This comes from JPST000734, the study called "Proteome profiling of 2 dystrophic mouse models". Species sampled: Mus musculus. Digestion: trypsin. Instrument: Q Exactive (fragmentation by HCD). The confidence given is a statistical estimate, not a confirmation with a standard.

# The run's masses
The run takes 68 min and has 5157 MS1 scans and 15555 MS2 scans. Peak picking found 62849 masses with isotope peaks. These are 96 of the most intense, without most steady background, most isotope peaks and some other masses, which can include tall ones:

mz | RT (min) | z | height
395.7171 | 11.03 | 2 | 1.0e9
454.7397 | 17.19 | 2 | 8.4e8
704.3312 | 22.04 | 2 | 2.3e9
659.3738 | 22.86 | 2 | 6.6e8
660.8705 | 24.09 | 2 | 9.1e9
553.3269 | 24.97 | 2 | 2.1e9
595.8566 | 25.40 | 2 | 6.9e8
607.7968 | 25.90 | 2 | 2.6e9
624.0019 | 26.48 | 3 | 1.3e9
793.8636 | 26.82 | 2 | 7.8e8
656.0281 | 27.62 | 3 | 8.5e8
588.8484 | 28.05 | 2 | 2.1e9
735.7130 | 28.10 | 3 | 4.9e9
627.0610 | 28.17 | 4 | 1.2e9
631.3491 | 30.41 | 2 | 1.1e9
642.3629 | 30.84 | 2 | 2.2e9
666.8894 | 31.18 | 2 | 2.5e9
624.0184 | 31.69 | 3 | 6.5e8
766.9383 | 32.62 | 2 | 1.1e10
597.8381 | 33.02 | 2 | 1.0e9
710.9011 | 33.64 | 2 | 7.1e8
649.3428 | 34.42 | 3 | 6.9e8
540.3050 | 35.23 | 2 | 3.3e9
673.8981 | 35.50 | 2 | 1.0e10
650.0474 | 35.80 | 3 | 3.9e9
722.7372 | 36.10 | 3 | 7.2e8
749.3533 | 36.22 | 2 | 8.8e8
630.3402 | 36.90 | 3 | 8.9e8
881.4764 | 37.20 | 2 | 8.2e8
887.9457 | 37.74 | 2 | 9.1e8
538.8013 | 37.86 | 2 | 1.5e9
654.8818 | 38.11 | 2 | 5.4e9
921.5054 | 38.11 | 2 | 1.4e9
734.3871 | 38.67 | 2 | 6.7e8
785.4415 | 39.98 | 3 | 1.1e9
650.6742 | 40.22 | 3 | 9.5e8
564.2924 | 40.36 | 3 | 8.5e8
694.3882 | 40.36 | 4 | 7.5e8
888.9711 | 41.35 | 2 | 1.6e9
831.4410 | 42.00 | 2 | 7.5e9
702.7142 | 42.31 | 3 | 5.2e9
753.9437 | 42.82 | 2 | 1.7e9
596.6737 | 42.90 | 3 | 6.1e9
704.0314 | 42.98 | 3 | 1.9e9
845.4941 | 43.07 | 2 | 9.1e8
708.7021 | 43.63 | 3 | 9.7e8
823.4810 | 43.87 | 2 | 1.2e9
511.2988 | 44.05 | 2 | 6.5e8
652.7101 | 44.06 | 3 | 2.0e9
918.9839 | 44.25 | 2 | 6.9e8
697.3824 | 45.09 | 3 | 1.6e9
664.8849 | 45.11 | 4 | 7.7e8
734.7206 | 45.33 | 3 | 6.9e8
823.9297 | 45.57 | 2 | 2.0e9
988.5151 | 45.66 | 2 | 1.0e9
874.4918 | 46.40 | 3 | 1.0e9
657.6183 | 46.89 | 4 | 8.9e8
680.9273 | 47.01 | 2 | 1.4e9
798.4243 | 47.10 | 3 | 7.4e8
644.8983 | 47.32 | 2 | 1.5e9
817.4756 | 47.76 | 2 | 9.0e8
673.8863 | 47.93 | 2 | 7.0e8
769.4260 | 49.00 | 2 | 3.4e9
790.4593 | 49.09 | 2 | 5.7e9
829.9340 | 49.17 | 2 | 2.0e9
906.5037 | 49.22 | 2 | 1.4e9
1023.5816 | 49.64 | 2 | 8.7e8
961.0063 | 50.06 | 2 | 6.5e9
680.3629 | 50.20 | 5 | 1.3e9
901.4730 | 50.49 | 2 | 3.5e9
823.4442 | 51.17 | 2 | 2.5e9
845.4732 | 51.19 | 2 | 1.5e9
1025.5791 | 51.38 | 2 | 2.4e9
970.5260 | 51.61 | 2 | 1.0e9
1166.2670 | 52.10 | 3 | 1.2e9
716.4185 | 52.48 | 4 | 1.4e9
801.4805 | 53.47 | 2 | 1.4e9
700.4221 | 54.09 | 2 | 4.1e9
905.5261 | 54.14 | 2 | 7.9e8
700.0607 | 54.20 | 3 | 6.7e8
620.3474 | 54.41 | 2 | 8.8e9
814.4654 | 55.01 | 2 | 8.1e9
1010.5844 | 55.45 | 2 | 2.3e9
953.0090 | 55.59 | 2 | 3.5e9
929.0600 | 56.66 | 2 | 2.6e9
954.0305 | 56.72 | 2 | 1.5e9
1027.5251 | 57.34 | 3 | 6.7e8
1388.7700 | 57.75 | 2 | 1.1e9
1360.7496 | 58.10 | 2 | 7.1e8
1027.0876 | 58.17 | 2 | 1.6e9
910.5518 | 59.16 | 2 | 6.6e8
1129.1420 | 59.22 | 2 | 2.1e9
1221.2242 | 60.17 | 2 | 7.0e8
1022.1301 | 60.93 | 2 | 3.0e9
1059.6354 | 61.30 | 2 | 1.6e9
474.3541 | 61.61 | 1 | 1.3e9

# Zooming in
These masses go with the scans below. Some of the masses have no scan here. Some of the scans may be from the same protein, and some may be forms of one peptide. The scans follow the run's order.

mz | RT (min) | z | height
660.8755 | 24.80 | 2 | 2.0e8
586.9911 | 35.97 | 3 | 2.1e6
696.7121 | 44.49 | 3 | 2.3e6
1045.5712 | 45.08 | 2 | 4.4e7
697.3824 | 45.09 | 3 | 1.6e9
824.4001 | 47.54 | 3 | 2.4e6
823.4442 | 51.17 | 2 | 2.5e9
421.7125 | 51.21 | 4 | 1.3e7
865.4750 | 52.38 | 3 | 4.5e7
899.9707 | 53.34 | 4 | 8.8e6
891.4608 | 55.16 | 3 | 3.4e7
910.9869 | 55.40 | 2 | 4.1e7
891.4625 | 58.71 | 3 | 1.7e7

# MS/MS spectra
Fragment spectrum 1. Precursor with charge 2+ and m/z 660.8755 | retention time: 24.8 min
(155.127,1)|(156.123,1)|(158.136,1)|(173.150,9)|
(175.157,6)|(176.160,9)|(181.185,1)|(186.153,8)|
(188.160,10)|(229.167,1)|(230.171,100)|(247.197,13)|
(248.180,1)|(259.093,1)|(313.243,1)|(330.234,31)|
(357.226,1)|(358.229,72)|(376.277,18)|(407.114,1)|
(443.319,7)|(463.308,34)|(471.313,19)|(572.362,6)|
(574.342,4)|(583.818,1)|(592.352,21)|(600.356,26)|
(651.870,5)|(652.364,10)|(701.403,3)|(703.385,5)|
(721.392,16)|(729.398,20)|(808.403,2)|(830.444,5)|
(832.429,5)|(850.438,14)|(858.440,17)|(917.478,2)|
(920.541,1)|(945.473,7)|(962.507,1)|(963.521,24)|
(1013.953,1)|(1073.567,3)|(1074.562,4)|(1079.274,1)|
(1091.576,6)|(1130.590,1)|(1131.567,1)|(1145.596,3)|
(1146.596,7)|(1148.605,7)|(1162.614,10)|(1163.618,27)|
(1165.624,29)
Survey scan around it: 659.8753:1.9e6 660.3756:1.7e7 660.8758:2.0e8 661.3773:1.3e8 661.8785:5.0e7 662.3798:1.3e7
Labelled peaks:
376.277 y1 +K[+229.1629]
463.308 y2 +S
592.352 y3 +E
721.392 y4 +E
850.438 y5 +E
963.521 y6 +L
358.229 b1 +[+229.1629]-Q
471.313 b2 +L
600.356 b3 +E
729.398 b4 +E
858.440 b5 +E
945.473 b6 +S
574.342 y3-H2O
703.385 y4-H2O
832.429 y5-H2O
330.234 a1
443.319 a2
572.362 a3
701.403 a4
830.444 a5
917.478 a6
651.870 prec-H2O²⁺
652.364 prec-NH3²⁺
259.093 int. EE
230.171 cleaved tag
Hits:
  [+229.1629]-QLEEESK[+229.1629] 99%
Source protein: Myosin-4 (Myh4, Q5SX39) (or a close relative)

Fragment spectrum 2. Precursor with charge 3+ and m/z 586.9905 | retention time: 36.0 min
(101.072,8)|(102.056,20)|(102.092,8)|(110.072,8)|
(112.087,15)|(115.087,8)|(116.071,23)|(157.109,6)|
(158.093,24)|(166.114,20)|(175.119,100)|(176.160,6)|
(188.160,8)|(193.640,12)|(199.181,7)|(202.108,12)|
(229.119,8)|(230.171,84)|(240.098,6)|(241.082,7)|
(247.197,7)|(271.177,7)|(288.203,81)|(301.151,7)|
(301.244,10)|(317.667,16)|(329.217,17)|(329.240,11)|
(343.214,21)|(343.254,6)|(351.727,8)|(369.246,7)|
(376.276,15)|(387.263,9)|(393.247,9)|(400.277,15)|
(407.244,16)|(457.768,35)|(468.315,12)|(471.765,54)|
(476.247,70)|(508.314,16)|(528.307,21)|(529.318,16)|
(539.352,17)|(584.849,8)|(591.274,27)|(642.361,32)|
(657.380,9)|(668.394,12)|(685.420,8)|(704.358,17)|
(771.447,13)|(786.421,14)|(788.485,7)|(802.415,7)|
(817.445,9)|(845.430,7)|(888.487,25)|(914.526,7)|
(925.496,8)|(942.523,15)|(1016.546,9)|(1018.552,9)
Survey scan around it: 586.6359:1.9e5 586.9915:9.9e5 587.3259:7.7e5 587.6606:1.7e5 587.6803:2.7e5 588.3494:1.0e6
Labelled peaks:
175.119 y1 +R
476.247 y4 +ASE[+14.0157]
591.274 y5 +D
704.358 y6 +L
817.445 y7 +L
193.640 b1²⁺ +[+229.1629]-R
685.420 b4 +VAE
343.214 b4²⁺
407.244 b5²⁺ +Q
942.523 b6 +E
471.765 b6²⁺
528.307 b7²⁺ +L
584.849 b8²⁺ +L
642.361 b9²⁺ +D
157.109 y1-H2O
158.093 y1-NH3
301.151 y2-NH3
468.315 b2-NH3
539.352 b3-NH3
668.394 b4-NH3
925.496 b6-NH3
914.526 a6
229.119 int. LD
101.072 immonium Q
102.056 immonium E
112.087 immonium R-NH3
230.171 cleaved tag
Hits:
  [+229.1629]-RVAEQELLDASE[+14.0157]R 90%
Source protein: Myosin-4 (Myh4, Q5SX39)

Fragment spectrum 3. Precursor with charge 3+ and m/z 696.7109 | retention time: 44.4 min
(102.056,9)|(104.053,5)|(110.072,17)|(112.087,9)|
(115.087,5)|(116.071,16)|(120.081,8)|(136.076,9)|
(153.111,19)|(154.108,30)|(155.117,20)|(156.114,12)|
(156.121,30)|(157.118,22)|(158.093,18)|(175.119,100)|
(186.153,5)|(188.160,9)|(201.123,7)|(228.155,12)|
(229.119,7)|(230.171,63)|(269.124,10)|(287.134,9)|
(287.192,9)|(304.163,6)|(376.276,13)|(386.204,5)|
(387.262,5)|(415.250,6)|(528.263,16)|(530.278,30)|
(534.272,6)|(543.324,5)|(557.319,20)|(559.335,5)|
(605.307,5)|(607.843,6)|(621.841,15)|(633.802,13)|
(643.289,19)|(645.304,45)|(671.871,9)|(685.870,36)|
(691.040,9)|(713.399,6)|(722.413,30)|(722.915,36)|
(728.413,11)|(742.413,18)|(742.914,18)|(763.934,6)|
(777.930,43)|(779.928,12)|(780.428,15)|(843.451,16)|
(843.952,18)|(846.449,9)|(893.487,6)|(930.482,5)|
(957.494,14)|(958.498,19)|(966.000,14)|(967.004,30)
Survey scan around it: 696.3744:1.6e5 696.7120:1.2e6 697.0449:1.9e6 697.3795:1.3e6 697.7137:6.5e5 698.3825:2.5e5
Labelled peaks:
175.119 y1 +R
304.163 y2 +E
722.413 y10²⁺
779.928 y11²⁺ +D
287.192 b1 +[+229.1629]-G
415.250 b2 +Q
530.278 b3 +D
645.304 b4 +D
843.451 b11²⁺
158.093 y1-NH3
287.134 y2-NH3
386.204 y3-NH3
691.040 prec-NH3³⁺
102.056 immonium E
104.053 immonium M
112.087 immonium R-NH3
230.171 cleaved tag
722.915 y10²⁺ isotope
780.428 y11²⁺ isotope
843.952 b11²⁺ isotope
Hits:
  [+229.1629]-GQDDLK[+229.1629]E[-18.0106]QLAM[+15.9949]VER 80%
Source protein: Myosin-4 (Myh4, Q5SX39), if the peptide is right

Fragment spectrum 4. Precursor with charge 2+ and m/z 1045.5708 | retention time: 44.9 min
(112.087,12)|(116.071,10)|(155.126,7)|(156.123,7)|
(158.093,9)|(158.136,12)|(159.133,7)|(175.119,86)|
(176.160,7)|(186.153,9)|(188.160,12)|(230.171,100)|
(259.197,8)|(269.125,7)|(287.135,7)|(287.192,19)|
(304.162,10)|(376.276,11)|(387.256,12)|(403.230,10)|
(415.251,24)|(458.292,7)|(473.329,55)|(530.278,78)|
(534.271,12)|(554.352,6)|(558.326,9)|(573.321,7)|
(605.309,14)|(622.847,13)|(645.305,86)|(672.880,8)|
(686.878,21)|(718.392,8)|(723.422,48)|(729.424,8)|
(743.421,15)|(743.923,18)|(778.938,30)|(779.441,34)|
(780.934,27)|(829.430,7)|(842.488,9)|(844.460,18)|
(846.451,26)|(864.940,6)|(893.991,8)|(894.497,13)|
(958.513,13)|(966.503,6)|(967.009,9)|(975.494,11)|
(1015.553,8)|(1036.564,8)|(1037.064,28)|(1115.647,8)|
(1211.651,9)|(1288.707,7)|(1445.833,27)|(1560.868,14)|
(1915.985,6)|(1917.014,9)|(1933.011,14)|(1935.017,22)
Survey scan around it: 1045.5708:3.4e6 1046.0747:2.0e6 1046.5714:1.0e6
Labelled peaks:
175.119 y1 +R
304.162 y2 +E
403.230 y3 +V
534.271 y4 +M
605.309 y5 +A
718.392 y6 +L
846.451 y7 +Q
975.494 y8 +E
1445.833 y10 +LK[+229.1629]
723.422 y10²⁺
1560.868 y11 +D
780.934 y11²⁺
287.192 b1 +[+229.1629]-G
415.251 b2 +Q
530.278 b3 +D
645.305 b4 +D
1115.647 b6 +LK[+229.1629]
622.847 b7²⁺ +E
686.878 b8²⁺ +Q
743.421 b9²⁺ +L
778.938 b10²⁺ +A
844.460 b11²⁺ +M
893.991 b12²⁺ +V
958.513 b13²⁺ +E
158.093 y1-NH3
287.135 y2-NH3
829.430 y7-NH3
259.197 a1
387.256 a2
1036.564 prec-H2O²⁺
1037.064 prec-NH3²⁺
112.087 immonium R-NH3
230.171 cleaved tag
743.923 b9²⁺ isotope
779.441 b10²⁺ isotope
894.497 b12²⁺ isotope
Hits:
  [+229.1629]-GQDDLK[+229.1629]EQLAMVER 99%
Source protein: Myosin-4 (Myh4, Q5SX39)

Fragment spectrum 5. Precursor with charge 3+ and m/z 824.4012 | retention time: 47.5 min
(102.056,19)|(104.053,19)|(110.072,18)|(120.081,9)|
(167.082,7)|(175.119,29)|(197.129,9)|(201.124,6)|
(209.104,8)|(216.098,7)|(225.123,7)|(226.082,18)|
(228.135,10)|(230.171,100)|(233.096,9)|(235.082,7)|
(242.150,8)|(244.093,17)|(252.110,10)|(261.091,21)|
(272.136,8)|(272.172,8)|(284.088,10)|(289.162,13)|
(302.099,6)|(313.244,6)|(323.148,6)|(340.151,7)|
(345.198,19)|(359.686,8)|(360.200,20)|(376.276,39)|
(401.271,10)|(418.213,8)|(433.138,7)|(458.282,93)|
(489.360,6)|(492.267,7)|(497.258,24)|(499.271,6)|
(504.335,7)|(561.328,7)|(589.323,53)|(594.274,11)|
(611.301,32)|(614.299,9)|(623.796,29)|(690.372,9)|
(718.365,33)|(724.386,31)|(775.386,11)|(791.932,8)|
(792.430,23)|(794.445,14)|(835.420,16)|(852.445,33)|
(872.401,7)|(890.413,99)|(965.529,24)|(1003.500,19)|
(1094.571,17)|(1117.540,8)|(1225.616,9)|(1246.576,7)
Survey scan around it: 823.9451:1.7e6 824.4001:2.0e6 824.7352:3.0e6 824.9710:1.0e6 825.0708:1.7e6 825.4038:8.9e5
Labelled peaks:
175.119 y1 +R
289.162 y2 +N
360.200 y3 +A
497.258 y4 +H
611.301 y5 +N
724.386 y6 +L
852.445 y7 +Q
965.529 y8 +I
1094.571 y9 +E
1225.616 y10 +M
458.282 b1 +[+229.1629]-K[+100.0160]
589.323 b2 +M
718.365 b3 +E
359.686 b3²⁺
775.386 b4 +G
890.413 b5 +D
1003.500 b6 +L
1117.540 b7 +N
1246.576 b8 +E
623.796 b8²⁺
272.136 y2-NH3
594.274 y5-NH3
835.420 y7-NH3
418.213 y7-NH3²⁺
872.401 b5-H2O
561.328 a2
690.372 a3
209.104 int. HA
216.098 int. NE-CO
226.082 int. NE-H2O
228.135 int. LN
233.096 int. ME-CO
242.150 int. IQ
244.093 int. NE
252.110 int. NH
261.091 int. ME
284.088 int. EGD-H2O
302.099 int. EGD
323.148 int. NHA
433.138 int. MEGD
102.056 immonium E
104.053 immonium M
110.072 immonium H
230.171 cleaved tag
Hits:
  [+229.1629]-K[+100.0160]MEGDLNEMEIQLNHANR 90%
Source protein: Myosin-4 (Myh4, Q5SX39) (or a close relative)

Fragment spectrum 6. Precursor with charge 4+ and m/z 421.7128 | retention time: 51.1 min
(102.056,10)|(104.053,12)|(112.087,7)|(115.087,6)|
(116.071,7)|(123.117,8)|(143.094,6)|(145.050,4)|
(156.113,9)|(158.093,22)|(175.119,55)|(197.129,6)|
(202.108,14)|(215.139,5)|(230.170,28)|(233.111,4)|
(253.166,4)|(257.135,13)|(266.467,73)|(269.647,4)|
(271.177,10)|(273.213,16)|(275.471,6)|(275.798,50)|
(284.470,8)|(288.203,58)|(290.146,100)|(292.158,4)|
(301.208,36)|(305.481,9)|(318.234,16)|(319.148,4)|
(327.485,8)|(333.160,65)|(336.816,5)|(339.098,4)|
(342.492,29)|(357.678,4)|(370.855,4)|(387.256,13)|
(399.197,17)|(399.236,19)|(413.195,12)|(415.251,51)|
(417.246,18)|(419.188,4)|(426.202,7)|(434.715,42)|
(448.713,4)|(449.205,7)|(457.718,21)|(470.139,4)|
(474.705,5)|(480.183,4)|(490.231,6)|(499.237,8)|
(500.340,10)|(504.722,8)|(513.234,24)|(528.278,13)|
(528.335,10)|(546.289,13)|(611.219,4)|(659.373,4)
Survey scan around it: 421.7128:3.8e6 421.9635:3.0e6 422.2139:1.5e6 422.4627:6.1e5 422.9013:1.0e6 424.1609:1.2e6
Labelled peaks:
175.119 y1 +R
288.203 y2 +L
417.246 y3 +E
546.289 y4 +E
449.205 y7²⁺ +AE[+37.9469]I
513.234 y8²⁺ +Q
301.208 b1 +[+229.1629]-A
415.251 b2 +N
528.335 b3 +L
659.373 b4 +M
158.093 y1-NH3
271.177 y2-NH3
399.236 y3-H2O
528.278 y4-H2O
504.722 y8-NH3²⁺
273.213 a1
387.256 a2
500.340 a3
102.056 immonium E
104.053 immonium M
112.087 immonium R-NH3
230.170 cleaved tag
Hits:
  [+229.1629]-ANLMQAEIEELR and a calcium ion in place of two protons (+37.947 Da), position not fixed by the fragments 90%
Source protein: Myosin-4 (Myh4, Q5SX39)

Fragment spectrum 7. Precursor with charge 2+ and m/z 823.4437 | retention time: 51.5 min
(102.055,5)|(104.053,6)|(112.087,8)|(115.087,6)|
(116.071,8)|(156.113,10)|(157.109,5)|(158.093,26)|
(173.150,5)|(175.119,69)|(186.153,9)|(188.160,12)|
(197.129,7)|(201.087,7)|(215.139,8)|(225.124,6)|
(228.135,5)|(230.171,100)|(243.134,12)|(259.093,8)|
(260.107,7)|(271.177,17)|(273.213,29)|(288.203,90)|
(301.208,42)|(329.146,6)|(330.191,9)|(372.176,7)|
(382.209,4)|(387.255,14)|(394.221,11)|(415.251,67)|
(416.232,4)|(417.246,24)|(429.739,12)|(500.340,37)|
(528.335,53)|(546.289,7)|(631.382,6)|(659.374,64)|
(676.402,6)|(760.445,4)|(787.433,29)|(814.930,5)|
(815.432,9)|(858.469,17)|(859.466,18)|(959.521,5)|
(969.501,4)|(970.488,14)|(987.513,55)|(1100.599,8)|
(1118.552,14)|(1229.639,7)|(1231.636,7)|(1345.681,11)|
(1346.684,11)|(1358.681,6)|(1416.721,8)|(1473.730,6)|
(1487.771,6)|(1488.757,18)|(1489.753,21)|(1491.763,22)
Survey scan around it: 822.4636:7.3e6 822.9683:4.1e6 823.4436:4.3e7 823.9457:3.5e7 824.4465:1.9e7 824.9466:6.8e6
Relative to scan 6, the neutral mass is about 37.95 Da lighter. Shared peaks include that scan's b1, b2, b3, b4, y1, y2, y3 and y4.
Labelled peaks:
175.119 y1 +R
288.203 y2 +L
417.246 y3 +E
546.289 y4 +E
1118.552 y9
1231.636 y10 +L
1345.681 y11 +N
301.208 b1 +[+229.1629]-A
415.251 b2 +N
528.335 b3 +L
659.374 b4 +M
787.433 b5 +Q
858.469 b6 +A
987.513 b7 +E
1100.599 b8 +I
1229.639 b9 +E
1358.681 b10 +E
157.109 y1-H2O
158.093 y1-NH3
271.177 y2-NH3
969.501 b7-H2O
970.488 b7-NH3
273.213 a1
387.255 a2
500.340 a3
631.382 a4
959.521 a7
814.930 prec-NH3²⁺
201.087 int. AE
215.139 int. EI-CO
225.124 int. EI-H2O
228.135 int. NL
243.134 int. EI
259.093 int. EE
260.107 int. MQ
329.146 int. QAE
372.176 int. EIE
102.055 immonium E
104.053 immonium M
112.087 immonium R-NH3
230.171 cleaved tag
815.432 prec-NH3²⁺ isotope
859.466 b6 isotope
1346.684 y11 isotope
Hits:
  [+229.1629]-ANLMQAEIEELR 99%
Source protein: Myosin-4 (Myh4, Q5SX39)

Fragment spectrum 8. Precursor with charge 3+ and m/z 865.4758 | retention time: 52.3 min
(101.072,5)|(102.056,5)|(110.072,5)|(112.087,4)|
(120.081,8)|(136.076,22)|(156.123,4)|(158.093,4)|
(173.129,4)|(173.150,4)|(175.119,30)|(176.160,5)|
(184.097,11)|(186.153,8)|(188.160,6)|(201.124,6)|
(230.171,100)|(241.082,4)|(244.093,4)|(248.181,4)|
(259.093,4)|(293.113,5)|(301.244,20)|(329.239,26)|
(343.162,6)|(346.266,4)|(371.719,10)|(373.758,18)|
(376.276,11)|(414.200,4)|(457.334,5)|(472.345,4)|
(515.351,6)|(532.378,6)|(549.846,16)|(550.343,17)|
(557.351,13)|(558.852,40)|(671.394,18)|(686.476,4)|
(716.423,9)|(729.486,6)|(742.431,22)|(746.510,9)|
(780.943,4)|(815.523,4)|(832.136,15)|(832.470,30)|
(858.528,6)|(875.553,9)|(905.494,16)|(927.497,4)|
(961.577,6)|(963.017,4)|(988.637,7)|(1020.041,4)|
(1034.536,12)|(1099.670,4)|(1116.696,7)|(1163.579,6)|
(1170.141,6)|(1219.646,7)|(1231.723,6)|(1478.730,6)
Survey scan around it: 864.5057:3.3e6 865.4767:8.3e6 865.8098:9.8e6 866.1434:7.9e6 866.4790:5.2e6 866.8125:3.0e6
Labelled peaks:
175.119 y1 +R
532.378 y2 +K[+229.1629]
746.510 y4 +TL
373.758 y4²⁺
875.553 y5 +E
988.637 y6 +L
1116.696 y7 +Q
558.852 y7²⁺
1231.723 y8 +D
716.423 y10²⁺ +SL
780.943 y11²⁺ +E
329.239 b1 +[+229.1629]-V
557.351 b2 +K[+100.0160]
671.394 b3 +N
742.431 b4 +A
371.719 b4²⁺
905.494 b5 +Y
1034.536 b6 +E
1163.579 b7 +E
1478.730 b10 +SLD
158.093 y1-NH3
515.351 y2-NH3
729.486 y4-NH3
858.528 y5-NH3
1099.670 y7-NH3
549.846 y7-H2O²⁺
550.343 y7-NH3²⁺
301.244 a1
173.129 int. SL-CO
201.124 int. SL
241.082 int. EE-H2O
244.093 int. DQ
259.093 int. EE
293.113 int. YE
343.162 int. K[+100.0160]N
414.200 int. K[+100.0160]NA
101.072 immonium Q
102.056 immonium E
112.087 immonium R-NH3
136.076 immonium Y
230.171 cleaved tag
Hits:
  [+229.1629]-VK[+100.0160]NAYEESLDQLETLK[+229.1629]R 90%
Source protein: Myosin-4 (Myh4, Q5SX39)

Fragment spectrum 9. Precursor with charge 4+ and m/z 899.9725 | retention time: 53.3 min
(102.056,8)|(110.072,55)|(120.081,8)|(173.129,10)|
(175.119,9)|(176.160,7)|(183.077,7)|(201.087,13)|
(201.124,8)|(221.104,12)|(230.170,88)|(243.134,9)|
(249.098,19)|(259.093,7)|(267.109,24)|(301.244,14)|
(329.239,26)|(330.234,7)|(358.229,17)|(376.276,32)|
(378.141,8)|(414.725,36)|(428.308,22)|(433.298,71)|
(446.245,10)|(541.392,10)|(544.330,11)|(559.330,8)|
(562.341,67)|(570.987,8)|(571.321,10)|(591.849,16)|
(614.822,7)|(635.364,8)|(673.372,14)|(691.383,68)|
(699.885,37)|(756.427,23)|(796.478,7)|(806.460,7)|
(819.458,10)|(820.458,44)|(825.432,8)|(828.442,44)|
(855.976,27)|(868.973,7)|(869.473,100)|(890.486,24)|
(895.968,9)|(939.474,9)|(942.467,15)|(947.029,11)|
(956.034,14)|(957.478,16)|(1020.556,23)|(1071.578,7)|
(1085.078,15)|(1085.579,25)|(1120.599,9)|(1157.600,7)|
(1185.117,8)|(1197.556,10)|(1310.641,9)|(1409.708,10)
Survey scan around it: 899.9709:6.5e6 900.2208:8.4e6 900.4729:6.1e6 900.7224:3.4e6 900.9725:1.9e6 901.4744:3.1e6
Labelled peaks:
376.276 y1 +K[+229.1629]
433.298 y2 +G
562.341 y3 +E
691.383 y4 +E
828.442 y5 +H
414.725 y5²⁺
957.478 y6 +E
1157.600 y8 +SL
614.822 y9²⁺ +A
358.229 b1 +[+229.1629]-Q
825.432 b5
591.849 b6²⁺ +K[+229.1629]
635.364 b7²⁺ +S
699.885 b8²⁺ +E
756.427 b9²⁺ +L
820.458 b10²⁺ +Q
855.976 b11²⁺ +A
956.034 b13²⁺ +SL
1020.556 b14²⁺ +E
1085.078 b15²⁺ +E
1120.599 b16²⁺ +A
1185.117 b17²⁺ +E
544.330 y3-H2O
673.372 y4-H2O
939.474 y6-H2O
890.486 b12-H2O²⁺
947.029 b13-H2O²⁺
330.234 a1
173.129 int. SL-CO
183.077 int. EA-H2O
201.087 int. EA
201.124 int. SL
243.134 int. EL
249.098 int. EH-H2O
259.093 int. EE
267.109 int. EH
102.056 immonium E
110.072 immonium H
230.170 cleaved tag
1085.579 b15²⁺ isotope
Hits:
  [+229.1629]-QID[-18.0106]QEK[+229.1629]SELQASLEEAEASLEHEEGK[+229.1629] 75%
  [+229.1629]-QIDQE[-18.0106]K[+229.1629]SELQASLEEAEASLEHEEGK[+229.1629] 10%
Source protein: Myosin-4 (Myh4, Q5SX39)

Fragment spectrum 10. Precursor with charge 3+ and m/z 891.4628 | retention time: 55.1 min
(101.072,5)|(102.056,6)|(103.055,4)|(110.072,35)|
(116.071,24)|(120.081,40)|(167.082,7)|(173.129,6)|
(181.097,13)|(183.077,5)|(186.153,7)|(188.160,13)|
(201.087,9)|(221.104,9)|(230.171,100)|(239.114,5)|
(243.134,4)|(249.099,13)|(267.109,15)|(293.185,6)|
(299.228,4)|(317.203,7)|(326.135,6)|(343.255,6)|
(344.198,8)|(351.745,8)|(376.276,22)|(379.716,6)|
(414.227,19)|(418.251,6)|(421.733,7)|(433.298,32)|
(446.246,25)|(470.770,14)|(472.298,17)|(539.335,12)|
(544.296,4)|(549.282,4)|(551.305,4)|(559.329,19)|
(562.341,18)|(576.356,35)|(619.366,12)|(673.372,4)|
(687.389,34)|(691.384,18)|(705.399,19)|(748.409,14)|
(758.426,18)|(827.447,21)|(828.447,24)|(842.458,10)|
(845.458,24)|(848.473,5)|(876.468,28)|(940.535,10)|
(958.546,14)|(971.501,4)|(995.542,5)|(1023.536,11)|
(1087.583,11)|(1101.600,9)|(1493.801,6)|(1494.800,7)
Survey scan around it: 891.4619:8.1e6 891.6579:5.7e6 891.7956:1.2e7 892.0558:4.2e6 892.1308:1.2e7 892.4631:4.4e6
Labelled peaks:
376.276 y1 +K[+229.1629]
433.298 y2 +G
562.341 y3 +E
691.384 y4 +E
828.447 y5 +H
971.501 y6 +E[+14.0157]
317.203 b1 +[+229.1629]-S
446.246 b2 +E
559.329 b3 +L
687.389 b4 +Q
758.426 b5 +A
845.458 b6 +S
958.546 b7 +L
1101.600 b8 +E[+14.0157]
673.372 y4-H2O
827.447 b6-H2O
940.535 b7-H2O
418.251 a2
101.072 immonium Q
102.056 immonium E
110.072 immonium H
230.171 cleaved tag
Hits:
  [+229.1629]-SELQASLE[+14.0157]EAEASLE[+14.0157]HEEGK[+229.1629] 10%
  [+229.1629]-SELQASLEE[+14.0157]AEASLE[+14.0157]HEEGK[+229.1629] 10%
  [+229.1629]-SELQASLEEAE[+14.0157]ASLE[+14.0157]HEEGK[+229.1629] 10%
  [+229.1629]-SELQASLE[+14.0157]EAEASLEHEE[+14.0157]GK[+229.1629] 10%
Source protein: Myosin-4 (Myh4, Q5SX39), if the peptide is right

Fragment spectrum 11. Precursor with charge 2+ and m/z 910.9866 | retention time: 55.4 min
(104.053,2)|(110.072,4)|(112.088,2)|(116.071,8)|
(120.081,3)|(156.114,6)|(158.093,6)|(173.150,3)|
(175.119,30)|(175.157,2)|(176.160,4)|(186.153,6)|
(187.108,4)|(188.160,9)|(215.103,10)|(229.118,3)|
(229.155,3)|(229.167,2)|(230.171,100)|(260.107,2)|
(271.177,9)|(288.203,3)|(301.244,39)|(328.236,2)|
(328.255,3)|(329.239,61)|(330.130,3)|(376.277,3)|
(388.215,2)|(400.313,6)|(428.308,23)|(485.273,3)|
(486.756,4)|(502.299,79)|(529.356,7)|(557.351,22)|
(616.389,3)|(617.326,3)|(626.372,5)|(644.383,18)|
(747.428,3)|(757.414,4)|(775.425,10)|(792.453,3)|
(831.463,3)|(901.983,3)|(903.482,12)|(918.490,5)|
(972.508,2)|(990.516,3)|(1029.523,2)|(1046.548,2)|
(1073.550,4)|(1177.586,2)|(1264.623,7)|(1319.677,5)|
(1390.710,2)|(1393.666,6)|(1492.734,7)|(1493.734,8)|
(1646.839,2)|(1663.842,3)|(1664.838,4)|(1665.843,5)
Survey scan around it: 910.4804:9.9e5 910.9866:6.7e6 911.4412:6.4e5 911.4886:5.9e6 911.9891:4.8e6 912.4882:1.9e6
Labelled peaks:
175.119 y1 +R
288.203 y2 +I
502.299 y4 +AE[+14.0157]
617.326 y5 +D
831.463 y7 +TL
918.490 y8 +S
1046.548 y9 +Q
1177.586 y10 +M
1264.623 y11 +S
1393.666 y12 +E
1492.734 y13 +V
329.239 b1 +[+229.1629]-V
428.308 b2 +V
557.351 b3 +E
644.383 b4 +S
775.425 b5 +M
903.482 b6 +Q
990.516 b7 +S
1319.677 b10 +TLD
1390.710 b11 +A
158.093 y1-NH3
271.177 y2-NH3
485.273 y4-NH3
1029.523 y9-NH3
626.372 b4-H2O
757.414 b5-H2O
972.508 b7-H2O
1073.550 b8-H2O
301.244 a1
400.313 a2
529.356 a3
616.389 a4
747.428 a5
901.983 prec-H2O²⁺
187.108 int. AE[+14.0157]-CO
215.103 int. AE[+14.0157]
229.118 int. VE
260.107 int. MQ
330.130 int. DAE[+14.0157]
104.053 immonium M
112.088 immonium R-NH3
230.171 cleaved tag
1493.734 y13 isotope
Hits:
  [+229.1629]-VVESMQSTLDAE[+14.0157]IR 90%
Source protein: Myosin-4 (Myh4, Q5SX39) (or a close relative)

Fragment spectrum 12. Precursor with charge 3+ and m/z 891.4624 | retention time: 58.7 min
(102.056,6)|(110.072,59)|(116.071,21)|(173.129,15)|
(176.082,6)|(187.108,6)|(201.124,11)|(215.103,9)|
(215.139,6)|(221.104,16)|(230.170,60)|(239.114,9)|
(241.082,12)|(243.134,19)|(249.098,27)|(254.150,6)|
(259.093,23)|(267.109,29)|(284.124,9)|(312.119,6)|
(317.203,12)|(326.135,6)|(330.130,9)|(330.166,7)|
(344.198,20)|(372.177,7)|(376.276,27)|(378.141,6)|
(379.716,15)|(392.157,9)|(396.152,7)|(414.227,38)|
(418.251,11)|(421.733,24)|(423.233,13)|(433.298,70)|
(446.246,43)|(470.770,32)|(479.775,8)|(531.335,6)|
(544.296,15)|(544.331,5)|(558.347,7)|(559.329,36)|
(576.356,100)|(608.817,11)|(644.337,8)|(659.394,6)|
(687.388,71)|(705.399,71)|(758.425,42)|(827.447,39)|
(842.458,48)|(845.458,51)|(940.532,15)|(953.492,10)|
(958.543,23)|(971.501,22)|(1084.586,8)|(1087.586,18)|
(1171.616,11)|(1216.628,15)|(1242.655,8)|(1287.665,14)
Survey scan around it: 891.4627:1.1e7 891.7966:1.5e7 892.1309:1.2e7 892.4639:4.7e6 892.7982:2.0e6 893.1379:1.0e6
Labelled peaks:
376.276 y1 +K[+229.1629]
433.298 y2 +G
576.356 y3 +E[+14.0157]
705.399 y4 +E
842.458 y5 +H
421.733 y5²⁺
971.501 y6 +E
1084.586 y7 +L
1171.616 y8 +S
1242.655 y9 +A
317.203 b1 +[+229.1629]-S
446.246 b2 +E
559.329 b3 +L
687.388 b4 +Q
758.425 b5 +A
845.458 b6 +S
958.543 b7 +L
1087.586 b8 +E
1216.628 b9 +E
1287.665 b10 +A
558.347 y3-H2O
344.198 y4-H2O²⁺
953.492 y6-H2O
827.447 b6-H2O
940.532 b7-H2O
418.251 a2
531.335 a3
659.394 a4
173.129 int. SL-CO
187.108 int. AE[+14.0157]-CO
201.124 int. SL
215.103 int. AE[+14.0157]
215.139 int. EL-CO
239.114 int. EH-CO
241.082 int. EE-H2O
243.134 int. EL
249.098 int. EH-H2O
259.093 int. EE
267.109 int. EH
312.119 int. EEA-H2O
330.130 int. EEA
330.166 int. SLE
372.177 int. LEE
378.141 int. EHE-H2O
396.152 int. EHE
102.056 immonium E
110.072 immonium H
230.170 cleaved tag
Hits:
  [+229.1629]-SELQASLEEAE[+14.0157]ASLEHEE[+14.0157]GK[+229.1629] 90%
Source protein: Myosin-4 (Myh4, Q5SX39)

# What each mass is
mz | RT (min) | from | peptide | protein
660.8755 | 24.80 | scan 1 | [+229.1629]-QLEEESK[+229.1629] | Myh4 (or a close relative)
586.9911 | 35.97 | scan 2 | [+229.1629]-RVAEQELLDASE[+14.0157]R | Myh4
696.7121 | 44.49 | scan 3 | [+229.1629]-GQDDLK[+229.1629]E[-18.0106]QLAM[+15.9949]VER (uncertain) | Myh4, if the peptide is right
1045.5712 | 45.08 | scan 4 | [+229.1629]-GQDDLK[+229.1629]EQLAMVER | Myh4
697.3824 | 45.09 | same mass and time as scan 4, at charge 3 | [+229.1629]-GQDDLK[+229.1629]EQLAMVER | Myh4
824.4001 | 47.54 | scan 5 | [+229.1629]-K[+100.0160]MEGDLNEMEIQLNHANR | Myh4 (or a close relative)
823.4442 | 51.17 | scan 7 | [+229.1629]-ANLMQAEIEELR | Myh4
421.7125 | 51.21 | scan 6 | [+229.1629]-ANLMQAEIEELR plus a calcium ion in place of two protons (+37.947 Da), site not determined | Myh4
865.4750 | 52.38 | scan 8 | [+229.1629]-VK[+100.0160]NAYEESLDQLETLK[+229.1629]R | Myh4
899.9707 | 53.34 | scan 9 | [+229.1629]-QID[-18.0106]QEK[+229.1629]SELQASLEEAEASLEHEEGK[+229.1629] (site uncertain) | Myh4
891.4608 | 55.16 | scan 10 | [+229.1629]-SELQASLE[+14.0157]EAEASLE[+14.0157]HEEGK[+229.1629] (only a guess) | Myh4, if the peptide is right
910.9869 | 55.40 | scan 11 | [+229.1629]-VVESMQSTLDAE[+14.0157]IR | Myh4 (or a close relative)
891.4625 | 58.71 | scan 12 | [+229.1629]-SELQASLEEAE[+14.0157]ASLEHEE[+14.0157]GK[+229.1629] | Myh4

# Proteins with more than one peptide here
- Scans 1, 2, 4, 5, 6, 7, 8, 9, 11 and 12: 9 peptides of Myosin-4 (Myh4, Q5SX39). These scans cover residues 1322-1328, 1488-1504, 1536-1561, 1597-1610, 1621-1638, 1667-1680, 1682-1693 and 1704-1716 of its 1939 residues. 3 of the peptides could also come from a close relative. Scans 3 and 10 may belong here too.